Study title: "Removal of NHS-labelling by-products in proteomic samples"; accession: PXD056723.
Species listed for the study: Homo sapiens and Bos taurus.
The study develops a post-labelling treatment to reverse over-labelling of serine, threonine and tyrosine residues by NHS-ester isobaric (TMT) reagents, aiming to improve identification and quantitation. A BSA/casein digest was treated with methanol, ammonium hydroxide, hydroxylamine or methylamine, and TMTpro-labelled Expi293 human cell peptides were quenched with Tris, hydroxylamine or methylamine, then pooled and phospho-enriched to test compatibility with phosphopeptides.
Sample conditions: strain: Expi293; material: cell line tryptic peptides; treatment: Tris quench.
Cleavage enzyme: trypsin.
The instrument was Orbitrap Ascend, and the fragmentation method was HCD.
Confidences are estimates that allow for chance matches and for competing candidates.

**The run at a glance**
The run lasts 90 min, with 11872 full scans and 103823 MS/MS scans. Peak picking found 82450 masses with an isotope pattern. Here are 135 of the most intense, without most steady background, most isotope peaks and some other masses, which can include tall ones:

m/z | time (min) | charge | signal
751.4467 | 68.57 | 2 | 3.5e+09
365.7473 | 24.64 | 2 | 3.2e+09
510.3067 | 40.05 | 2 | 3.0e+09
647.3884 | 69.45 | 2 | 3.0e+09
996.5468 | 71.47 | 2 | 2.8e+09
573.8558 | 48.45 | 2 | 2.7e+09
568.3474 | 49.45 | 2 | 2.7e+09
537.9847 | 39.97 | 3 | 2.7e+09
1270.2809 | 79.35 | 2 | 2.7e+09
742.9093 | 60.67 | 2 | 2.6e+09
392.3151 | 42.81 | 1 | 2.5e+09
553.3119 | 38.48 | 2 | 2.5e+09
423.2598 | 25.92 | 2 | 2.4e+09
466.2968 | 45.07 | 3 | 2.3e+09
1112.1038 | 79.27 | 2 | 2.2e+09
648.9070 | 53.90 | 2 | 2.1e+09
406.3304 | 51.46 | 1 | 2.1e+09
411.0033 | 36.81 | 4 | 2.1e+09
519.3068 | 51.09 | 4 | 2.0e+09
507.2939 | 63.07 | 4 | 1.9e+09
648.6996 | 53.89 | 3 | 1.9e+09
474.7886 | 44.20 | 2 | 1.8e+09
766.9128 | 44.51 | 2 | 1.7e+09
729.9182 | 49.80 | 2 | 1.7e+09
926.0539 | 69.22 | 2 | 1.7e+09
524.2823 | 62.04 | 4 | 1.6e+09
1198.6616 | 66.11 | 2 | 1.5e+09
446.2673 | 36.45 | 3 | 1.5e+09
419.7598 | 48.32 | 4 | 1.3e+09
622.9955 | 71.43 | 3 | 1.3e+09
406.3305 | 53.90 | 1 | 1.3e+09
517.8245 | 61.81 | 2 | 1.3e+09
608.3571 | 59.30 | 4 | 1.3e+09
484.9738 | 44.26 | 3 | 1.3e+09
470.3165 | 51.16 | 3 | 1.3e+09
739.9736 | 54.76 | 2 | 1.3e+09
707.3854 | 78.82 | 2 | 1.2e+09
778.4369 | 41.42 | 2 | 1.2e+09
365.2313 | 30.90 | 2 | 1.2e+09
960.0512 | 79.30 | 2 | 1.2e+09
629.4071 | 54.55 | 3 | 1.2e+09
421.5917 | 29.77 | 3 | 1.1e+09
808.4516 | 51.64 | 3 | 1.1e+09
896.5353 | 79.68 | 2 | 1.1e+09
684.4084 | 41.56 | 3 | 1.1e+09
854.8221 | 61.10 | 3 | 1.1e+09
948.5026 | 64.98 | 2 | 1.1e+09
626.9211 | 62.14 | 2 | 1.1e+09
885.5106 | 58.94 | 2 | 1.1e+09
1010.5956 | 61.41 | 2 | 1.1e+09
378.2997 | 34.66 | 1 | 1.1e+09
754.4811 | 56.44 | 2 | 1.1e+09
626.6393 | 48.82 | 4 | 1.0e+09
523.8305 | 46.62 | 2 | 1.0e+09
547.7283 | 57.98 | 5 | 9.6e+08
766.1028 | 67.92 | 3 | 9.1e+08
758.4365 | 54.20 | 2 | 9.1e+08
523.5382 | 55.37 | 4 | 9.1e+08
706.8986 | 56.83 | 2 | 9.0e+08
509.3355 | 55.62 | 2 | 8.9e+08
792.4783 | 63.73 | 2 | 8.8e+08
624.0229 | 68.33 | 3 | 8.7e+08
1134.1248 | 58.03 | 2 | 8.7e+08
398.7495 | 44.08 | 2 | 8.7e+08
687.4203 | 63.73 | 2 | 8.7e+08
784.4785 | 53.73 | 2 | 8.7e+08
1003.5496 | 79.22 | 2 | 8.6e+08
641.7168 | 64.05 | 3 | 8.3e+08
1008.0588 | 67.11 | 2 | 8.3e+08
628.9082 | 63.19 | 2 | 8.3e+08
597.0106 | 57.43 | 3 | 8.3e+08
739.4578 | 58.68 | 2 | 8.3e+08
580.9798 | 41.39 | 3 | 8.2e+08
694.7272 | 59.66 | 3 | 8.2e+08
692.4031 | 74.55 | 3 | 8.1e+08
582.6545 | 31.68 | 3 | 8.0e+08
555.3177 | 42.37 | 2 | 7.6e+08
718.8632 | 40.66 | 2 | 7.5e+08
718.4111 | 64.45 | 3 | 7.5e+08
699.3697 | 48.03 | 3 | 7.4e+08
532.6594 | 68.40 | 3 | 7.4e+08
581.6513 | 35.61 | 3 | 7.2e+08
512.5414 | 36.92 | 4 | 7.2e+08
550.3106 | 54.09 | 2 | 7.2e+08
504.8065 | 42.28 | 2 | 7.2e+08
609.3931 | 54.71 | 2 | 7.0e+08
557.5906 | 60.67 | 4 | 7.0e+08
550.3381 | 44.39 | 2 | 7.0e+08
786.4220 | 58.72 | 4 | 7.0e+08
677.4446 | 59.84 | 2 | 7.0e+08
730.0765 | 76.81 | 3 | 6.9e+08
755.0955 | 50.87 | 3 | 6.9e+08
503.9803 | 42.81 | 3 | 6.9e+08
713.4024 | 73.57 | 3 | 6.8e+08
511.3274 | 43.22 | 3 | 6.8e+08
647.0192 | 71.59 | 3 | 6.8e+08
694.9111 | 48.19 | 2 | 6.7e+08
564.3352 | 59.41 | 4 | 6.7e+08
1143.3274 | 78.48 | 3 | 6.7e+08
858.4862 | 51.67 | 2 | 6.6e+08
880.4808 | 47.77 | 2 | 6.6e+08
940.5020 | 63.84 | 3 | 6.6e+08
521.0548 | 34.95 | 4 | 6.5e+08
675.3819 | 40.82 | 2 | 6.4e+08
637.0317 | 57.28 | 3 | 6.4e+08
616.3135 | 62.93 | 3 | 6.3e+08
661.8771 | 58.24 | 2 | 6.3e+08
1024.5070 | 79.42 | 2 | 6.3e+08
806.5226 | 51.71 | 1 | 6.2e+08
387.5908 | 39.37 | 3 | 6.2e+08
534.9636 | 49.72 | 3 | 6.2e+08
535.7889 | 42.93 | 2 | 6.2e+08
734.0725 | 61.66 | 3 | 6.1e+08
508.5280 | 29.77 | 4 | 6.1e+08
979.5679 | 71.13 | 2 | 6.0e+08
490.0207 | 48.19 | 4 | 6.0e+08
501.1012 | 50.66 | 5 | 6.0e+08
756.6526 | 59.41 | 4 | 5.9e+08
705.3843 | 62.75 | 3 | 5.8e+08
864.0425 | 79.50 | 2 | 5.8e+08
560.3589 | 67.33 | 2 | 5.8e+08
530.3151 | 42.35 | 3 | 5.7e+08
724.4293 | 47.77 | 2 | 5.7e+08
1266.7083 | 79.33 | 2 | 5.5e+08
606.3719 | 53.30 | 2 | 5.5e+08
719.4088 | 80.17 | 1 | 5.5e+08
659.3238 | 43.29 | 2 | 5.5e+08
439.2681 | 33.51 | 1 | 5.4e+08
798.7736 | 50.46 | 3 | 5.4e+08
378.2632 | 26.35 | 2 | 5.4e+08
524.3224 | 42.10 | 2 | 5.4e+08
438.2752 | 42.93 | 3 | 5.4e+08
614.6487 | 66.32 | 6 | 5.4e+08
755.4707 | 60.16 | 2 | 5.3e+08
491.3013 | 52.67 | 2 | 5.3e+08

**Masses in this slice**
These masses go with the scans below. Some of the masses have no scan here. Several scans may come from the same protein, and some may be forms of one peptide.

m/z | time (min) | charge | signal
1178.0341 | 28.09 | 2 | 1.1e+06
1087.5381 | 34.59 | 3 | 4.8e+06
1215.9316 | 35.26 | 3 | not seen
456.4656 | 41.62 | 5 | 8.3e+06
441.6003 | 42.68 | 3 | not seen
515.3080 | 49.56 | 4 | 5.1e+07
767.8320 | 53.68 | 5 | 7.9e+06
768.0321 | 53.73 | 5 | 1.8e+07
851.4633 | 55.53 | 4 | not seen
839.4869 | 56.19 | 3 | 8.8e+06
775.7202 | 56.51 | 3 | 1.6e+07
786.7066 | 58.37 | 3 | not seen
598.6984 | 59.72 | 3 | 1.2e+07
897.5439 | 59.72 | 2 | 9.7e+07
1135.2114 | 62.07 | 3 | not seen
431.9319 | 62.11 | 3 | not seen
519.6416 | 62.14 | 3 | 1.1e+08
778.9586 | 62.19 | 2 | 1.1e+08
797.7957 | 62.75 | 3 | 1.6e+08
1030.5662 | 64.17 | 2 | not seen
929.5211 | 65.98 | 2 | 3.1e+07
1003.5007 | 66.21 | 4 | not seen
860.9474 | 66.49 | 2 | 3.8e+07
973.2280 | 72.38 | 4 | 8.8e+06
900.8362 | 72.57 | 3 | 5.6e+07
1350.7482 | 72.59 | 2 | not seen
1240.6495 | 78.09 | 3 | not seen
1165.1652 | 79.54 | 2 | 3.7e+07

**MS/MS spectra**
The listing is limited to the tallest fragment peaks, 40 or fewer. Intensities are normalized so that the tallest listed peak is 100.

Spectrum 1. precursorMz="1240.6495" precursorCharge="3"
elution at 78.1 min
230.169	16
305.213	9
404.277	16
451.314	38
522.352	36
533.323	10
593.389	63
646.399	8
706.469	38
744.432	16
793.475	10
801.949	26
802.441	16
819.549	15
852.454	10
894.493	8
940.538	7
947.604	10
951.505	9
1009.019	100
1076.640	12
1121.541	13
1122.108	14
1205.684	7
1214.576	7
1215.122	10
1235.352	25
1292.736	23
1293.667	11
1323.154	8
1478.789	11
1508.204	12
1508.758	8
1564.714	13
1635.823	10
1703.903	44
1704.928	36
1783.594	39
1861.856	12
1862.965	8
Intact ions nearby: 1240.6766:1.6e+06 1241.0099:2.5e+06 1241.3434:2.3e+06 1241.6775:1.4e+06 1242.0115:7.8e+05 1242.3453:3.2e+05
Peptide: [+304.2071]-VELFFK[+304.2071]DDANNDPQWSEEQLIAAK[+304.2071]
How sure: near certain, 99%
Source protein: Bifunctional phosphoribosylaminoimidazole carboxylase/phosphoribosylaminoimidazole succinocarboxamide synthetase (PAICS, P22234)
Assignments: whole tag 305.213; b1 404.277; y1 451.314; y2 522.352; b2 533.323; y3 593.389; b3 646.399; y4 706.469; b7++ 744.432; b4 793.475; b8++ 801.949; y5 819.549; y12++ 852.454; b10++ 894.493; b5 940.538; y6 947.604; b11++ 951.505; b12++ 1009.019; y7 1076.640; y8 1205.684; y9 1292.736; y10 1478.789; y12 1703.903

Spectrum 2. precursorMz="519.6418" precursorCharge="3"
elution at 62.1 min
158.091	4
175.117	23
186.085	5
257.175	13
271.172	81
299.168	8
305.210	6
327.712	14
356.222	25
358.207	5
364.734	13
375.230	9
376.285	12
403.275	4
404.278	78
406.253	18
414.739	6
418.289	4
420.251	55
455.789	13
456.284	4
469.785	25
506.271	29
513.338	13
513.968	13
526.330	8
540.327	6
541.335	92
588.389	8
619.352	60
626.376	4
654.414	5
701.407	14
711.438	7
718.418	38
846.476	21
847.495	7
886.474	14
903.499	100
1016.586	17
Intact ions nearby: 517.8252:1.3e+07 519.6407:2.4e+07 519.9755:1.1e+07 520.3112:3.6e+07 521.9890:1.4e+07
Peptide: [+304.2071]-VHIGQVIMSIR
How sure: near certain, 99%
Source protein: Large ribosomal subunit protein uL16 (RPL10, P27635) (or a close relative)
Assignments: y1-NH3 158.091; y1 175.117; internal-GQ 186.085; b2++ 271.172; internal-IGQ 299.168; whole tag 305.210; b3++ 327.712; b4++ 356.222; y3-NH3 358.207; y3 375.230; a1 376.285; b1 404.278; y7-H2O++ 414.739; b5++ 420.251; b6++ 469.785; y4 506.271; a2 513.338; precursor-NH3+++ 513.968; b7++ 526.330; b2 541.335; y5 619.352; b3 654.414; b4 711.438; y6 718.418; y7 846.476; y8-NH3 886.474; y8 903.499; y9 1016.586

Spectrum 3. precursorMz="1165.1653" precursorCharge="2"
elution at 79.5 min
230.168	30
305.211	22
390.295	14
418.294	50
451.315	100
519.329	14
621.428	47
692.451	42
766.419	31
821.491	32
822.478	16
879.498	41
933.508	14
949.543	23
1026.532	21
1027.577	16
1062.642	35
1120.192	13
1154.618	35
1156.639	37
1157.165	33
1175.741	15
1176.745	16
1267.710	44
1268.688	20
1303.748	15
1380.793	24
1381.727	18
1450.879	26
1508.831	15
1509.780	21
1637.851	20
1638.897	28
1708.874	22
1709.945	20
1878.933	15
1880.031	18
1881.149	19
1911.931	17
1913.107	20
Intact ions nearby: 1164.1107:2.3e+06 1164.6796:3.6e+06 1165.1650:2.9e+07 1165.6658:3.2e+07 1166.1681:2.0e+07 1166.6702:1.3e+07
Peptide: [+304.2071]-ITSC[+57.0215]IFQLLQEAGIK[+304.2071]
How sure: near certain, 99%
Source protein: Bifunctional phosphoribosylaminoimidazole carboxylase/phosphoribosylaminoimidazole succinocarboxamide synthetase (PAICS, P22234)
Assignments: b1 418.294; y1 451.315; y3 621.428; y4 692.451; b4 766.419; y5 821.491; b5 879.498; y7 1062.642; b7 1154.618; y8 1175.741; y8 isotope 1176.745; b8 1267.710; b9 1380.793; y10 1450.879; b10 1508.831

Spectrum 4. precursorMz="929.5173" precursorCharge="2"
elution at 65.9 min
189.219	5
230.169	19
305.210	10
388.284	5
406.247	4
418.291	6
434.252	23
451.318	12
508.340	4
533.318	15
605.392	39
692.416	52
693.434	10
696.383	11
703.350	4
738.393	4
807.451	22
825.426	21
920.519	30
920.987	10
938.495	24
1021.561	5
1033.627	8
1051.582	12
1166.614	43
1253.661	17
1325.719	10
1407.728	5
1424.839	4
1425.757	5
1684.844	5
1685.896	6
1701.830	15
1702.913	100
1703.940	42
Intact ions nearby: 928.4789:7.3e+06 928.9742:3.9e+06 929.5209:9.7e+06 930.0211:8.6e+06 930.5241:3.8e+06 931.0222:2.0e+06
Peptide: [+304.2071]-EVYELLDSPGK[+304.2071]
How sure: near certain, 99%
Source protein: Bifunctional phosphoribosylaminoimidazole carboxylase/phosphoribosylaminoimidazole succinocarboxamide synthetase (PAICS, P22234)
Assignments: whole tag 305.210; b1 434.252; y1 451.318; y2 508.340; b2 533.318; y3 605.392; y4 692.416; b3 696.383; y5 807.451; b4 825.426; y6 920.519; b5 938.495; y7 1033.627; b6 1051.582; b7 1166.614; b8 1253.661; y9 1325.719; b10 1407.728

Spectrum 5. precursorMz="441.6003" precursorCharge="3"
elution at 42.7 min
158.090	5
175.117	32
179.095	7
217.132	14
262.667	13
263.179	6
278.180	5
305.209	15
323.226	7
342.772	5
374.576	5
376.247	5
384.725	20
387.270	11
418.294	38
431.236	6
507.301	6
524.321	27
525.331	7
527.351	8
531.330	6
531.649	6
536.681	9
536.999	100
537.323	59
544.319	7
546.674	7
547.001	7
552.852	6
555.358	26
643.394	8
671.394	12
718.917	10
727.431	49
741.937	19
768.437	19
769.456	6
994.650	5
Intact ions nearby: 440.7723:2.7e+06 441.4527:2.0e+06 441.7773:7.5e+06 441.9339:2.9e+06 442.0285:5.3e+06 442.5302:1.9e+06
Peptide: [+304.2071]-LHPFHVIR
How sure: near certain, 99%
Source protein: Large ribosomal subunit protein uL16 (RPL10, P27635) (or a close relative)
Assignments: y1-NH3 158.090; y1 175.117; y4++ 262.667; b2++ 278.180; whole tag 305.209; y6++ 384.725; y3 387.270; b1 418.294; y4-NH3 507.301; y4 524.321; a2 527.351; b2 555.358; y5 671.394; y6 768.437

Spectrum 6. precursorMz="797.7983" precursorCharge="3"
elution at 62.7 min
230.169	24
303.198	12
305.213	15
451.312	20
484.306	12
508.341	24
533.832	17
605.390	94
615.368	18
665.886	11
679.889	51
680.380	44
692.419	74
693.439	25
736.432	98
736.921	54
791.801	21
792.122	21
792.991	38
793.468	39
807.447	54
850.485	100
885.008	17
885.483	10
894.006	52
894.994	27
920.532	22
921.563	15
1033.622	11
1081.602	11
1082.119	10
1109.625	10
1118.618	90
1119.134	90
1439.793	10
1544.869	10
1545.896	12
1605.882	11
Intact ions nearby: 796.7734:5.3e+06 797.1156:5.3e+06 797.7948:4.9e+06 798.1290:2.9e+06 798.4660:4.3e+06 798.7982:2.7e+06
Compared with scan 4, this peptide measures about 533.35 Da heavier. The peaks in common include scan 4's y1, y2, y3, y4, y5, y6 and y7.
Peptide: [+304.2071]-TK[+304.2071]EVYELLDSPGK[+304.2071]
How sure: near certain, 99%
Source protein: Bifunctional phosphoribosylaminoimidazole carboxylase/phosphoribosylaminoimidazole succinocarboxamide synthetase (PAICS, P22234)
Assignments: y3++ 303.198; whole tag 305.213; y1 451.312; b3++ 484.306; y2 508.341; b4++ 533.832; y3 605.390; b5++ 615.368; b6++ 679.889; y4 692.419; b7++ 736.432; precursor-H2O+++ 791.801; precursor-NH3+++ 792.122; y5 807.447; b9++ 850.485; b10-H2O++ 885.008; b10-NH3++ 885.483; b10++ 894.006; y6 920.532; y7 1033.622

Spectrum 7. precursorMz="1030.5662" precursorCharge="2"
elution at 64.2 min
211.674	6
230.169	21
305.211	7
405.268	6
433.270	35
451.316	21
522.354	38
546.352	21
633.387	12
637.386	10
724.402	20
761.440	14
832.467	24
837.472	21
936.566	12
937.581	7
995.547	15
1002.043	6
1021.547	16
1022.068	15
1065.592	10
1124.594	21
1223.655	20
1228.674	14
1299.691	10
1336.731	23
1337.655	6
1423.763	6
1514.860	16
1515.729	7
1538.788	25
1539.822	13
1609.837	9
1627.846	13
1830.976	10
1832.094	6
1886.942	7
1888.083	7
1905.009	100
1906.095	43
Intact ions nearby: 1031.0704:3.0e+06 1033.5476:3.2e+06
Peptide: [+304.2071]-QISQAYEVLSDAK[+304.2071]
How sure: near certain, 99%
Source protein: DnaJ homolog subfamily A member 1 (DNAJA1, P31689)
Assignments: whole tag 305.211; a1 405.268; b1 433.270; y1 451.316; y2 522.354; b2 546.352; b3 633.387; y3 637.386; y4 724.402; b4 761.440; b5 832.467; y6 936.566; b6 995.547; precursor-H2O++ 1021.547; precursor-NH3++ 1022.068; y7 1065.592; b7 1124.594; b8 1223.655; y8 1228.674; y9 1299.691; b9 1336.731; b10 1423.763; b11 1538.788; b12 1609.837; y12 1627.846

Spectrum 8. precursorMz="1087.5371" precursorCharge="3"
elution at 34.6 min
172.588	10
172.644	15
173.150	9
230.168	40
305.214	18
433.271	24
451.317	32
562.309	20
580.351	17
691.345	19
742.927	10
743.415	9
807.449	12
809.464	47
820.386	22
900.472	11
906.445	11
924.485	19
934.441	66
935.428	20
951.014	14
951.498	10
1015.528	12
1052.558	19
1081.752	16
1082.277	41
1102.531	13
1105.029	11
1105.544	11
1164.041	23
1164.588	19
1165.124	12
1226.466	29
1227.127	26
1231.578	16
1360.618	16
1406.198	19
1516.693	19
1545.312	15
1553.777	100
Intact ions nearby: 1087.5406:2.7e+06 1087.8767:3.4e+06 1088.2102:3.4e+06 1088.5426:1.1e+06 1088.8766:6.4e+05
Peptide: [+304.2071]-QEEENPAEETGEEK[+304.2071]QDTQEK[+304.2071]
How sure: near certain, 99%
Source protein: Alpha-endosulfine (ENSA, O43768)
Assignments: whole tag 305.214; b1 433.271; y1 451.317; b2 562.309; y2 580.351; b3 691.345; y7++ 742.927; y8++ 807.449; y4 809.464; b4 820.386; y10++ 900.472; a5 906.445; y5 924.485; b5 934.441; y11++ 951.014; y12++ 1015.528; y6 1052.558; b7 1102.531; b14++ 1105.029; b8 1231.578; b9 1360.618

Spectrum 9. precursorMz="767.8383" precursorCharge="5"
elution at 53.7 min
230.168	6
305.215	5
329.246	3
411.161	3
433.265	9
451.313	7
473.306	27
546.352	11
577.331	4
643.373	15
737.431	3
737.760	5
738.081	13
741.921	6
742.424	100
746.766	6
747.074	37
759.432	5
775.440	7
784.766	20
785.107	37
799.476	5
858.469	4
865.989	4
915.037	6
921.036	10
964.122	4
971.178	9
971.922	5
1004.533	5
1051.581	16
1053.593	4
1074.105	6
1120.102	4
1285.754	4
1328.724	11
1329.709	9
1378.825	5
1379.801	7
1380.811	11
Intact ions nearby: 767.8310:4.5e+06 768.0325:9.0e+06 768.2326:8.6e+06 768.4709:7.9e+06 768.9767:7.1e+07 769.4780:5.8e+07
Peptide: [+304.2071]-QLPSAGPDK[+304.2071]NLVTGDHIPTPQDLPQRK[+304.2071]
How sure: very likely, 90%
Source protein: Alpha-endosulfine (ENSA, O43768)
Assignments: internal-TGDH 411.161; b1 433.265; y1 451.313; y5++ 473.306; b2 546.352; y8++ 643.373; y10++ 742.424; b16+++ 747.074; b17+++ 784.766; b17+++ isotope 785.107; b12++ 915.037; b15++ 1051.581; y16++ 1053.593; b16++ 1120.102; y8 1285.754

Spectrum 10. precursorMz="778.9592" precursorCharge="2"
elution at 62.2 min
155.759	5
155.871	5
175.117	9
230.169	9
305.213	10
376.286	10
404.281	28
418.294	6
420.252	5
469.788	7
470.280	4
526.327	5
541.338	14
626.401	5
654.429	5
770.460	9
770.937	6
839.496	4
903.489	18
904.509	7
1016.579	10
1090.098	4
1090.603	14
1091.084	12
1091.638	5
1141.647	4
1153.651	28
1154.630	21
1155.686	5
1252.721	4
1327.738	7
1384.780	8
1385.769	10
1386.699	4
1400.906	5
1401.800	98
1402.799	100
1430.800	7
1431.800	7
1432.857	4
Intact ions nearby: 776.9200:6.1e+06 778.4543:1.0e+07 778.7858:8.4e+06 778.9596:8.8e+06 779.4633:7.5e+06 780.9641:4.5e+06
The same neutral mass as scan 2, in a different charge state and at about the same time. Recurring here: scan 2's b2, b3, b5++, b6++, b7++, y1, y8 and y9.
Peptide: [+304.2071]-VHIGQVIMSIR
How sure: near certain, 99%
Source protein: Large ribosomal subunit protein uL16 (RPL10, P27635) (or a close relative)
Assignments: y1 175.117; whole tag 305.213; a1 376.286; b1 404.281; b5++ 420.252; b6++ 469.788; b7++ 526.327; b2 541.338; b3 654.429; precursor-NH3++ 770.460; b5 839.496; y8 903.489; y9 1016.579; y10 1153.651

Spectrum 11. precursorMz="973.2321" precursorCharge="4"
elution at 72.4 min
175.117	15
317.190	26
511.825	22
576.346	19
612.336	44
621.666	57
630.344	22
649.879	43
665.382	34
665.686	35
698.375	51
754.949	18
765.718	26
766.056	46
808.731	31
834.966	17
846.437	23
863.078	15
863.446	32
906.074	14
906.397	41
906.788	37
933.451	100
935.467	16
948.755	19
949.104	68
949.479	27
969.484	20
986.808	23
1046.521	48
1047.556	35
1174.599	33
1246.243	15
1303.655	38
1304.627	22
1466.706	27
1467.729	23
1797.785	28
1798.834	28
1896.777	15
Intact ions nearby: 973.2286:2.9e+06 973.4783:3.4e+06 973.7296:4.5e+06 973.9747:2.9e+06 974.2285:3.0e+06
Peptide: [+304.2071]-AK[+304.2071]VDEFPLC[+57.0215]GHMVSDEYEQLSSEALEAAR
How sure: near certain, 99%
Source protein: Large ribosomal subunit protein uL16 (RPL10, P27635) (or a close relative)
Assignments: y1 175.117; y3 317.190; b4++ 511.825; b5++ 576.346; y6-H2O 612.336; b11+++ 621.666; y6 630.344; b6++ 649.879; b13+++ 698.375; b8++ 754.949; b15+++ 765.718; b15+++ isotope 766.056; b16+++ 808.731; b9++ 834.966; y8 846.437; b17+++ 863.078; y9 933.451; y10 1046.521; y11 1174.599; y12 1303.655; y13 1466.706; y16 1797.785

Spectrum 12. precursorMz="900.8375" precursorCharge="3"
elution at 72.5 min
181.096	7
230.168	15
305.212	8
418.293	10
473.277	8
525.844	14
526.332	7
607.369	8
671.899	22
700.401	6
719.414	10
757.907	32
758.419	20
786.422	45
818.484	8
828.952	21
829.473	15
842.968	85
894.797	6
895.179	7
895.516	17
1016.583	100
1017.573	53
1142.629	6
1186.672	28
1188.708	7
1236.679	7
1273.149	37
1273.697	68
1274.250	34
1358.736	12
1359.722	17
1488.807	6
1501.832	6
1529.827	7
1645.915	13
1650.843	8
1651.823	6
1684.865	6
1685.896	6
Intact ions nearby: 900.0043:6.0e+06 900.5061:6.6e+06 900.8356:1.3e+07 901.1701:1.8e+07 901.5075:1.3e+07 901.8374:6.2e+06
Peptide: [+304.2071]-IK[+304.2071]AEYEGDGIPTVFVAVAGR
How sure: near certain, 99%
Source protein: Bifunctional phosphoribosylaminoimidazole carboxylase/phosphoribosylaminoimidazole succinocarboxamide synthetase (PAICS, P22234)
Assignments: whole tag 305.212; b1 418.293; y5 473.277; b4++ 525.844; b5++ 607.369; b6++ 671.899; b7++ 700.401; y7 719.414; b8++ 757.907; b9++ 786.422; y8 818.484; b10++ 842.968; precursor-NH3+++ 895.179; precursor-NH3+++ isotope 895.516; y10 1016.583; y12 1186.672; y14 1358.736; y16 1650.843

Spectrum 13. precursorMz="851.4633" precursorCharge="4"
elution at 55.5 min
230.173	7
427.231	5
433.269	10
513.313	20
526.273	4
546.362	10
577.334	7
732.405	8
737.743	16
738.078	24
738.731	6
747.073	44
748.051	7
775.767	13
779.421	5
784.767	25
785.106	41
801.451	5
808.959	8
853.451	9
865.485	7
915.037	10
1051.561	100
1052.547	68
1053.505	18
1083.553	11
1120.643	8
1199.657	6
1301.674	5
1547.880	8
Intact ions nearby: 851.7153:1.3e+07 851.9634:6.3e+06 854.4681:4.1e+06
Against scan 9, this peptide measures about 432.33 Da lighter. Shared peaks include that scan's b1, b2, b12++, b16+++ and b17+++.
Peptide: [+304.2071]-QLPSAGPDK[+304.2071]NLVTGDHIPTPQDLPQR
How sure: very likely, 90%
Source protein: Alpha-endosulfine (ENSA, O43768)
Assignments: y7++ 427.231; b1 433.269; y4 513.313; y9++ 526.273; b2 546.362; b16+++ 747.073; b17+++ 784.767; b17+++ isotope 785.106; b10++ 808.959; y7 853.451; b11++ 865.485; b12++ 915.037; y9 1051.561; b8-H2O 1052.547; y11 1301.674

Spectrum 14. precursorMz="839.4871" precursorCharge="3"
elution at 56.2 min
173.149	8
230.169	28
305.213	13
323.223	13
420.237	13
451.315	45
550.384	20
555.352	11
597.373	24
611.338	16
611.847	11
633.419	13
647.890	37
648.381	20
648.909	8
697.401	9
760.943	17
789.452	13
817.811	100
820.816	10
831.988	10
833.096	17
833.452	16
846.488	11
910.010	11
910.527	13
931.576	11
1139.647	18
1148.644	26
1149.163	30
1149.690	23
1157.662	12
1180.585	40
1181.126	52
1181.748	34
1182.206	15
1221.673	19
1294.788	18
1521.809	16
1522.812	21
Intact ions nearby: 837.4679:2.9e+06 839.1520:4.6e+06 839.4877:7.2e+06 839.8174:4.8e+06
Peptide: [+304.2071]-DLK[+304.2071]EVTPEGLQM[+15.9949]VK[+304.2071] via the M+1 peak
How sure: near certain, 99%
Source protein: Bifunctional phosphoribosylaminoimidazole carboxylase/phosphoribosylaminoimidazole succinocarboxamide synthetase (PAICS, P22234)
Assignments: whole tag 305.213; b1 420.237; y1 451.315; y2 550.384; b5++ 597.373; y8++ 611.338; y3-CH4SO 633.419; b6++ 647.890; b8++ 760.943; b9++ 789.452; b11++ 910.010; y6-CH4SO 931.576; y8 1221.673; b6 1294.788

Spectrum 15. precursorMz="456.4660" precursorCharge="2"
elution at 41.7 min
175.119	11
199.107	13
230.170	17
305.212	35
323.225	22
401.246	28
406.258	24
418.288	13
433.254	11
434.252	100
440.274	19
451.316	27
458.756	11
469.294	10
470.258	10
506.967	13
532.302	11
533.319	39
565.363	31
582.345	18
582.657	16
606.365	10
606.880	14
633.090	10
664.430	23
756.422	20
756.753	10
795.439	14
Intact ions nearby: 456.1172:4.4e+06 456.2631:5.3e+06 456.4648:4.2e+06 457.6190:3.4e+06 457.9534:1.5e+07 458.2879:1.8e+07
Peptide: unidentified

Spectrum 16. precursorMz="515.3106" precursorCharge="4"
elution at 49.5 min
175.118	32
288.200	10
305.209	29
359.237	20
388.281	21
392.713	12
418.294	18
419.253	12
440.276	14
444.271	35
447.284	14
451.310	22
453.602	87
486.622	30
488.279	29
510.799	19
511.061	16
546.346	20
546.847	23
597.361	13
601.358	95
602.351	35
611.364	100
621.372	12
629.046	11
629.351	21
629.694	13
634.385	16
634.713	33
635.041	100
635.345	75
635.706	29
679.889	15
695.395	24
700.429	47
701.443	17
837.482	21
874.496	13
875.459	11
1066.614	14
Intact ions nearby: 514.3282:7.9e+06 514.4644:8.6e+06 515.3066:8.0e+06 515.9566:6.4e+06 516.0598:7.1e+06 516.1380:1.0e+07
Peptide: [+304.2071]-LQNK[+304.2071]EHVIEALR
How sure: near certain, 99%
Source protein: Large ribosomal subunit protein uL16 (RPL10, P27635) (or a close relative)
Assignments: y1 175.118; y2 288.200; whole tag 305.209; y3 359.237; b1 418.294; y7++ 419.253; b6+++ 453.602; b7+++ 486.622; y4 488.279; precursor-H2O++++ 510.799; b2 546.346; b4++ 546.847; y5 601.358; b5++ 611.364; b6++ 679.889; y6 700.429; y7 837.482

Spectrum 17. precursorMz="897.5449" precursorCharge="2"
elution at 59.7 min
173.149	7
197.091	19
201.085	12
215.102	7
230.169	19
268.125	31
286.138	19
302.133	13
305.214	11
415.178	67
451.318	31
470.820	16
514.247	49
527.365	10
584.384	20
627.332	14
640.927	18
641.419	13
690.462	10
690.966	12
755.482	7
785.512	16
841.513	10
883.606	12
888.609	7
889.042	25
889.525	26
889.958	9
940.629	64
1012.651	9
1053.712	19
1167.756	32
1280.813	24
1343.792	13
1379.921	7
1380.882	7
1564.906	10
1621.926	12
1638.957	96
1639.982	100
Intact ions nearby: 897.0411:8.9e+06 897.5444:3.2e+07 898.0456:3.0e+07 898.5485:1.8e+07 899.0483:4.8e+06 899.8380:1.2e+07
Peptide: [+42.0106]-ATAEVLNIGK[+304.2071]K[+304.2071]
How sure: near certain, 99%
Source protein: Bifunctional phosphoribosylaminoimidazole carboxylase/phosphoribosylaminoimidazole succinocarboxamide synthetase (PAICS, P22234)
Assignments: b2-H2O 197.091; internal-AE 201.085; b2 215.102; b3-H2O 268.125; b3 286.138; internal-TAE 302.133; whole tag 305.214; b4 415.178; y1 451.318; b5 514.247; y5++ 584.384; b6 627.332; y6++ 640.927; y7++ 690.462; y7++ isotope 690.966; y2 883.606; precursor-NH3++ 889.042; y3 940.629; y4 1053.712; y5 1167.756; b10 1343.792; y7 1379.921

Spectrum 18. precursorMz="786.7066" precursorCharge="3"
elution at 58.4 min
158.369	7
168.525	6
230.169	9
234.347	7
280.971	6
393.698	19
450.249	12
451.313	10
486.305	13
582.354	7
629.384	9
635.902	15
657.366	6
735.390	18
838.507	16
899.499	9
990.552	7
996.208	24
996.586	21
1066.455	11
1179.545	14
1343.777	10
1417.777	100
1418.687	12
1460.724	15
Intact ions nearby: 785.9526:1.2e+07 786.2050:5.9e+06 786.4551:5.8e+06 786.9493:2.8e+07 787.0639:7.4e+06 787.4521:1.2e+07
Peptide: unidentified

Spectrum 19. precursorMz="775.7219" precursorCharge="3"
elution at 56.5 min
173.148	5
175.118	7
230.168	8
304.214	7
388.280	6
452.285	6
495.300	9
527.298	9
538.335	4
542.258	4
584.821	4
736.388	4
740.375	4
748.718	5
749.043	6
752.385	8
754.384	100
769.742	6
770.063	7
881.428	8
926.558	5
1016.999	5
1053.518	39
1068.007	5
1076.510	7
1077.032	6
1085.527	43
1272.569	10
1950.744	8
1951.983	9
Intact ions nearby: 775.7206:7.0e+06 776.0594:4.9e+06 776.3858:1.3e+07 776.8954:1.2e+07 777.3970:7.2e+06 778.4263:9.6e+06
Peptide: [+304.2071]-FNADEFEDM[+15.9949]VAEK[+304.2071]R
How sure: near certain, 99%
Source protein: Large ribosomal subunit protein uL16 (RPL10, P27635)
Assignments: y1 175.118; y2++ 304.214; b1 452.285; y6++ 527.298; a2 538.335; y7++ 584.821; b4 752.385; precursor-NH3+++ 770.063; b5 881.428; b8 1272.569

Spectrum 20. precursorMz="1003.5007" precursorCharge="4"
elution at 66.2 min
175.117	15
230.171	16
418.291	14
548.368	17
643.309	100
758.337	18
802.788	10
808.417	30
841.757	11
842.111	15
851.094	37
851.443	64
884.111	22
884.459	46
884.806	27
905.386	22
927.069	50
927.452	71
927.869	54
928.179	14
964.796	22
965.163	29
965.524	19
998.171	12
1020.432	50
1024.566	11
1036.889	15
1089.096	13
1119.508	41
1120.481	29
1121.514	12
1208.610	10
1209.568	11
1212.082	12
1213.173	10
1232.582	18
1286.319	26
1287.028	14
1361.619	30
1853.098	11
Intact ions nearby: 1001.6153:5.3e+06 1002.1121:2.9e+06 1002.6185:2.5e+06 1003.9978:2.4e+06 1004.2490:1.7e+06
Peptide: [+304.2071]-LLPERK[+304.2071]EVEETDEMDQVELVDFDPNQER
How sure: very likely, 90%
Source protein: DnaJ homolog subfamily A member 1 (DNAJA1, P31689)
Assignments: y1 175.117; b1 418.291; y5 643.309; y6 758.337; b15+++ 808.417; b16+++ 851.094; y8 1020.432; b12++ 1024.566; b13++ 1089.096; y9 1119.508; y10 1232.582; y11 1361.619

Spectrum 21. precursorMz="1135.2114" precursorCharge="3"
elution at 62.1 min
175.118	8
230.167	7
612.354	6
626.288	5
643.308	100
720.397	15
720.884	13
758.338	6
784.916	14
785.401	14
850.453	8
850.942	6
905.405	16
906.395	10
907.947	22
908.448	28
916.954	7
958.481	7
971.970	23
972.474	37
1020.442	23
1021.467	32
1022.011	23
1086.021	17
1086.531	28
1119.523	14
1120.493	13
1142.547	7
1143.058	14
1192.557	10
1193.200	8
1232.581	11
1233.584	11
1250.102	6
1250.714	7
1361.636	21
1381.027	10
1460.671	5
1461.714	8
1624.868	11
Peptide: [+304.2071]-K[+304.2071]EVEETDEMDQVELVDFDPNQER via the M+1 peak
How sure: toss-up, 55%
Next best: [+304.2071]-K[+304.2071]EVEETDEMDQ[+0.9840]VELVDFDPNQER [long shot, 35%]
Source protein: DnaJ homolog subfamily A member 1 (DNAJA1, P31689)
Assignments for the first candidate: y1 175.118; b5++ 612.354; y5-NH3 626.288; y5 643.308; b7++ 720.397; y6 758.338; b8++ 784.916; b9++ 850.453; y7 905.405; b10++ 907.947; b10++ isotope 908.448; b11++ 971.970; b11++ isotope 972.474; y8 1020.442; b13++ 1086.021; b13++ isotope 1086.531; y9 1119.523; y10 1232.581; y10 isotope 1233.584; y11 1361.636; y12 1460.671

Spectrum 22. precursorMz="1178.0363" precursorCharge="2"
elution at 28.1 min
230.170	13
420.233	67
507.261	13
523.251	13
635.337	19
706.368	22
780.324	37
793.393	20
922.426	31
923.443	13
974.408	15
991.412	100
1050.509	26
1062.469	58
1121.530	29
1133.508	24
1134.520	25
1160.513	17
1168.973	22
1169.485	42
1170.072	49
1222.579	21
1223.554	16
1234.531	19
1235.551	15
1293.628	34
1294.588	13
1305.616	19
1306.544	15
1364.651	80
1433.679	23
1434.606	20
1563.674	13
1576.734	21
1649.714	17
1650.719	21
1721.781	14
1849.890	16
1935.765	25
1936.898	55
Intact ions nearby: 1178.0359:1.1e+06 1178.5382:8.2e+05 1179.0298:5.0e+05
Peptide: [+304.2071]-DSGAASEQATAAPNPC[+57.0215]SSSSR
How sure: near certain, 99%
Source protein: Lipase maturation factor 2 (LMF2, Q9BU23)
Assignments: y5 523.251; b4 635.337; b5 706.368; y7 780.324; b6 793.393; b7 922.426; y9-NH3 974.408; y9 991.412; b8 1050.509; y10 1062.469; b9 1121.530; y11 1133.508; y11 isotope 1134.520; b10 1222.579; y12 1234.531; b11 1293.628; b12 1364.651; y16 1649.714; y16 isotope 1650.719

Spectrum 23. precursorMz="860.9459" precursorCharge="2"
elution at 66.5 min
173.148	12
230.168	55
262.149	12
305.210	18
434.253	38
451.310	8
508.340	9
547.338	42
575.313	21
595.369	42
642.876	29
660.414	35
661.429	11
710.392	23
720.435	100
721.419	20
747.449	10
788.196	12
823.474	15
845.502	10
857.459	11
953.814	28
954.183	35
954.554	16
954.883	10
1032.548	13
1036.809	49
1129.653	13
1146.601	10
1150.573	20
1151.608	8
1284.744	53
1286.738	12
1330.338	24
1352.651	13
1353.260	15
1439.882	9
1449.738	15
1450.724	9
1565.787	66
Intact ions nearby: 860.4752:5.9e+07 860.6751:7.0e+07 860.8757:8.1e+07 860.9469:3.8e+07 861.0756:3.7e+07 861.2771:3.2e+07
Peptide: [+304.2071]-NLQEEIDALESR
How sure: toss-up, 60%
Source protein: Prefoldin subunit 4 (PFDN4, Q9NQP4), if the peptide is right
Assignments: y2 262.149; y5 575.313; b7 1146.601

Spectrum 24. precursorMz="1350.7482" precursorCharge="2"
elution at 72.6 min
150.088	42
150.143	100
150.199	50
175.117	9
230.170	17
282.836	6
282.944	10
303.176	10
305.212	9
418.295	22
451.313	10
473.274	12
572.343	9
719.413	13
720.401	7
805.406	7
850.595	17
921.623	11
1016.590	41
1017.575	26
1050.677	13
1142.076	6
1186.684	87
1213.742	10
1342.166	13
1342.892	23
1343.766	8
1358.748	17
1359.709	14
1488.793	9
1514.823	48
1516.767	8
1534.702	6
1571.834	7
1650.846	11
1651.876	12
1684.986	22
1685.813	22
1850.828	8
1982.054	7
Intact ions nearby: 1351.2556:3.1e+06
The same neutral mass as scan 12, at another charge and at about the same time. The peaks in common include that scan's b1, y5, y7, y10, y12, y14 and y16.
Peptide: [+304.2071]-IK[+304.2071]AEYEGDGIPTVFVAVAGR
How sure: near certain, 99%
Source protein: Bifunctional phosphoribosylaminoimidazole carboxylase/phosphoribosylaminoimidazole succinocarboxamide synthetase (PAICS, P22234)
Assignments: y1 175.117; y3 303.176; whole tag 305.212; b1 418.295; y5 473.274; y6 572.343; y7 719.413; b2 850.595; b3 921.623; y10 1016.590; b4 1050.677; y12 1186.684; b5 1213.742; y14 1358.748; b8 1514.823; b9 1571.834; y16 1650.846; b13 1982.054

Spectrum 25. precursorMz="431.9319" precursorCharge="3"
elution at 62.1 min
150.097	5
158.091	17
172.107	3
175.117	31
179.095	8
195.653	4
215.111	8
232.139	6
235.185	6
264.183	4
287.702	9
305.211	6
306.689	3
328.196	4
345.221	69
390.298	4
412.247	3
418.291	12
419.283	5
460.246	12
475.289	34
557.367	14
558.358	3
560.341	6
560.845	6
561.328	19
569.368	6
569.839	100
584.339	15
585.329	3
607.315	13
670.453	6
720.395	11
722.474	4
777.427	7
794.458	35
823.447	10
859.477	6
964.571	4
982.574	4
Peptide: [+304.2071]-IRIFDLGR
How sure: near certain, 99%
Source protein: Large ribosomal subunit protein uL16 (RPL10, P27635) (or a close relative)
Assignments: y1-NH3 158.091; y1 175.117; y2-NH3 215.111; y2 232.139; b2++ 287.702; whole tag 305.211; y3-NH3 328.196; y3 345.221; a1 390.298; b1 418.291; y4 460.246; b5++ 475.289; b2-NH3 557.367; b7++ 560.341; b7++ isotope 560.845; y5 607.315; b3-NH3 670.453; y6 720.395; y7-NH3 859.477

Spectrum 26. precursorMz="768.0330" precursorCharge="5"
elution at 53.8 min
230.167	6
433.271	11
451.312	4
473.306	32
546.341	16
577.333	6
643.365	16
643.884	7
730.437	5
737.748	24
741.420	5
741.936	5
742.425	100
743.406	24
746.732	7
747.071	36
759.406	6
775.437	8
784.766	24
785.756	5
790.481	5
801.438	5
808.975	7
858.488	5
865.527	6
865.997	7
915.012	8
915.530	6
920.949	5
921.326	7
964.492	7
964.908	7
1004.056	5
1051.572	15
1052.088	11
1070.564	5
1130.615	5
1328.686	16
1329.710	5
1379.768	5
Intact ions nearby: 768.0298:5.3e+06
Peptide: [+304.2071]-QLPSAGPDK[+304.2071]NLVTGDHIPTPQDLPQRK[+304.2071] via the M+1 peak
How sure: very likely, 85%
Source protein: Alpha-endosulfine (ENSA, O43768)
Assignments: b1 433.271; y1 451.312; y5++ 473.306; b2 546.341; y8++ 643.365; b4 730.437; y10++ 742.425; b16+++ 747.071; b17+++ 784.766; b10++ 808.975; b6 858.488; y15++ 1004.056; b15++ 1051.572; b8 1070.564; b21-NH3++ 1379.768

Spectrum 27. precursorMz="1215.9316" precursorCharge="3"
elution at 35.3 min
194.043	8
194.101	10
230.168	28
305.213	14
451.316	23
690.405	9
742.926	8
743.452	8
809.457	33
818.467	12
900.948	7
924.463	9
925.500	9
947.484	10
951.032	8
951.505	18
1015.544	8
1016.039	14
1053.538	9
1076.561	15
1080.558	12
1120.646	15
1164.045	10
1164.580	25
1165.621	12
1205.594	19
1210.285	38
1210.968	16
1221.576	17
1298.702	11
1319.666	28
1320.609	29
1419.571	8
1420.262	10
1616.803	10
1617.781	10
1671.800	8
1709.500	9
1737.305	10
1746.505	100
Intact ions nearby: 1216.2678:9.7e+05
Compared with scan 8, the neutral mass is about 385.18 Da heavier. Recurring here: scan 8's y1, y4, y7++ and y12++. Moved by the same mass: that scan's b1 to 818.467 (b4 here), b4 to 1205.594 (b7 here).
Peptide: [+42.0106]-SQK[+304.2071]QEEENPAEETGEEK[+304.2071]QDTQEK[+304.2071]
How sure: very likely, 90%
Source protein: Alpha-endosulfine (ENSA, O43768)
Assignments: whole tag 305.213; y1 451.316; b3 690.405; y7++ 742.926; y4 809.457; b4 818.467; y12++ 1015.544; y12++ isotope 1016.039; b6 1076.561; b7 1205.594; precursor-NH3+++ 1210.285; b8 1319.666; b11 1616.803

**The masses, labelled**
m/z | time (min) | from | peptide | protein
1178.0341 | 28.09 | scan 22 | [+304.2071]-DSGAASEQATAAPNPC[+57.0215]SSSSR | LMF2
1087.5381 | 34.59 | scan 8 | [+304.2071]-QEEENPAEETGEEK[+304.2071]QDTQEK[+304.2071] | ENSA
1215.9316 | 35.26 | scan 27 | [+42.0106]-SQK[+304.2071]QEEENPAEETGEEK[+304.2071]QDTQEK[+304.2071] | ENSA
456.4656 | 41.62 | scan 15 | unlabelled | -
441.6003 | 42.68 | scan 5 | [+304.2071]-LHPFHVIR | RPL10 (or a close relative)
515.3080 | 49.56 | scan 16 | [+304.2071]-LQNK[+304.2071]EHVIEALR | RPL10 (or a close relative)
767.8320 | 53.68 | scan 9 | [+304.2071]-QLPSAGPDK[+304.2071]NLVTGDHIPTPQDLPQRK[+304.2071] | ENSA
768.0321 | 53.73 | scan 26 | [+304.2071]-QLPSAGPDK[+304.2071]NLVTGDHIPTPQDLPQRK[+304.2071] via the M+1 peak | ENSA
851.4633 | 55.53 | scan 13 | [+304.2071]-QLPSAGPDK[+304.2071]NLVTGDHIPTPQDLPQR | ENSA
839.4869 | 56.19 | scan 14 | [+304.2071]-DLK[+304.2071]EVTPEGLQM[+15.9949]VK[+304.2071] via the M+1 peak | PAICS
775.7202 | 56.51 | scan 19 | [+304.2071]-FNADEFEDM[+15.9949]VAEK[+304.2071]R | RPL10
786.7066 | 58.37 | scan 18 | unlabelled | -
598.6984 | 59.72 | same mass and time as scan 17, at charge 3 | [+42.0106]-ATAEVLNIGK[+304.2071]K[+304.2071] | PAICS
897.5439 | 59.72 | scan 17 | [+42.0106]-ATAEVLNIGK[+304.2071]K[+304.2071] | PAICS
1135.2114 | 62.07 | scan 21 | [+304.2071]-K[+304.2071]EVEETDEMDQVELVDFDPNQER via the M+1 peak (uncertain) | DNAJA1
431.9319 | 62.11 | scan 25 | [+304.2071]-IRIFDLGR | RPL10 (or a close relative)
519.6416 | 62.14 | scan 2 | [+304.2071]-VHIGQVIMSIR | RPL10 (or a close relative)
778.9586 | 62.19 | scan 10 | [+304.2071]-VHIGQVIMSIR | RPL10 (or a close relative)
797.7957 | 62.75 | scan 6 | [+304.2071]-TK[+304.2071]EVYELLDSPGK[+304.2071] | PAICS
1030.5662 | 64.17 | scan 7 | [+304.2071]-QISQAYEVLSDAK[+304.2071] | DNAJA1
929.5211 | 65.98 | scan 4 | [+304.2071]-EVYELLDSPGK[+304.2071] | PAICS
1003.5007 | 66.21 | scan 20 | [+304.2071]-LLPERK[+304.2071]EVEETDEMDQVELVDFDPNQER | DNAJA1
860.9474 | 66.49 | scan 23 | [+304.2071]-NLQEEIDALESR (uncertain) | PFDN4, if the peptide is right
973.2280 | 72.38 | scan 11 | [+304.2071]-AK[+304.2071]VDEFPLC[+57.0215]GHMVSDEYEQLSSEALEAAR | RPL10 (or a close relative)
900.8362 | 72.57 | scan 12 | [+304.2071]-IK[+304.2071]AEYEGDGIPTVFVAVAGR | PAICS
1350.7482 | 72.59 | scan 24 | [+304.2071]-IK[+304.2071]AEYEGDGIPTVFVAVAGR | PAICS
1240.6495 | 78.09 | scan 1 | [+304.2071]-VELFFK[+304.2071]DDANNDPQWSEEQLIAAK[+304.2071] | PAICS
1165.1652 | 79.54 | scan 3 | [+304.2071]-ITSC[+57.0215]IFQLLQEAGIK[+304.2071] | PAICS

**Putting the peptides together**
- Scans 1, 3, 4, 6, 12, 14, 17 and 24: 7 peptides of Bifunctional phosphoribosylaminoimidazole carboxylase/phosphoribosylaminoimidazole succinocarboxamide synthetase (PAICS, P22234). These scans cover residues 2-12, 18-30, 60-74, 126-149, 233-246 and 312-331 of its 425 residues.
- Scans 2, 5, 10, 11, 16, 19 and 25: 6 peptides of Large ribosomal subunit protein uL16 (RPL10, P27635). These scans cover residues 31-38, 41-69, 91-98, 129-139, 142-153 and 176-189 of its 214 residues. 5 of the peptides could also come from a close relative.
- Scans 7, 20 and 21: 3 peptides of DnaJ homolog subfamily A member 1 (DNAJA1, P31689). These scans cover residues 47-59 and 345-372 of its 397 residues.
- Scans 8, 9, 13, 26 and 27: 4 peptides of Alpha-endosulfine (ENSA, O43768). These scans cover residues 2-24 and 81-107 of its 121 residues.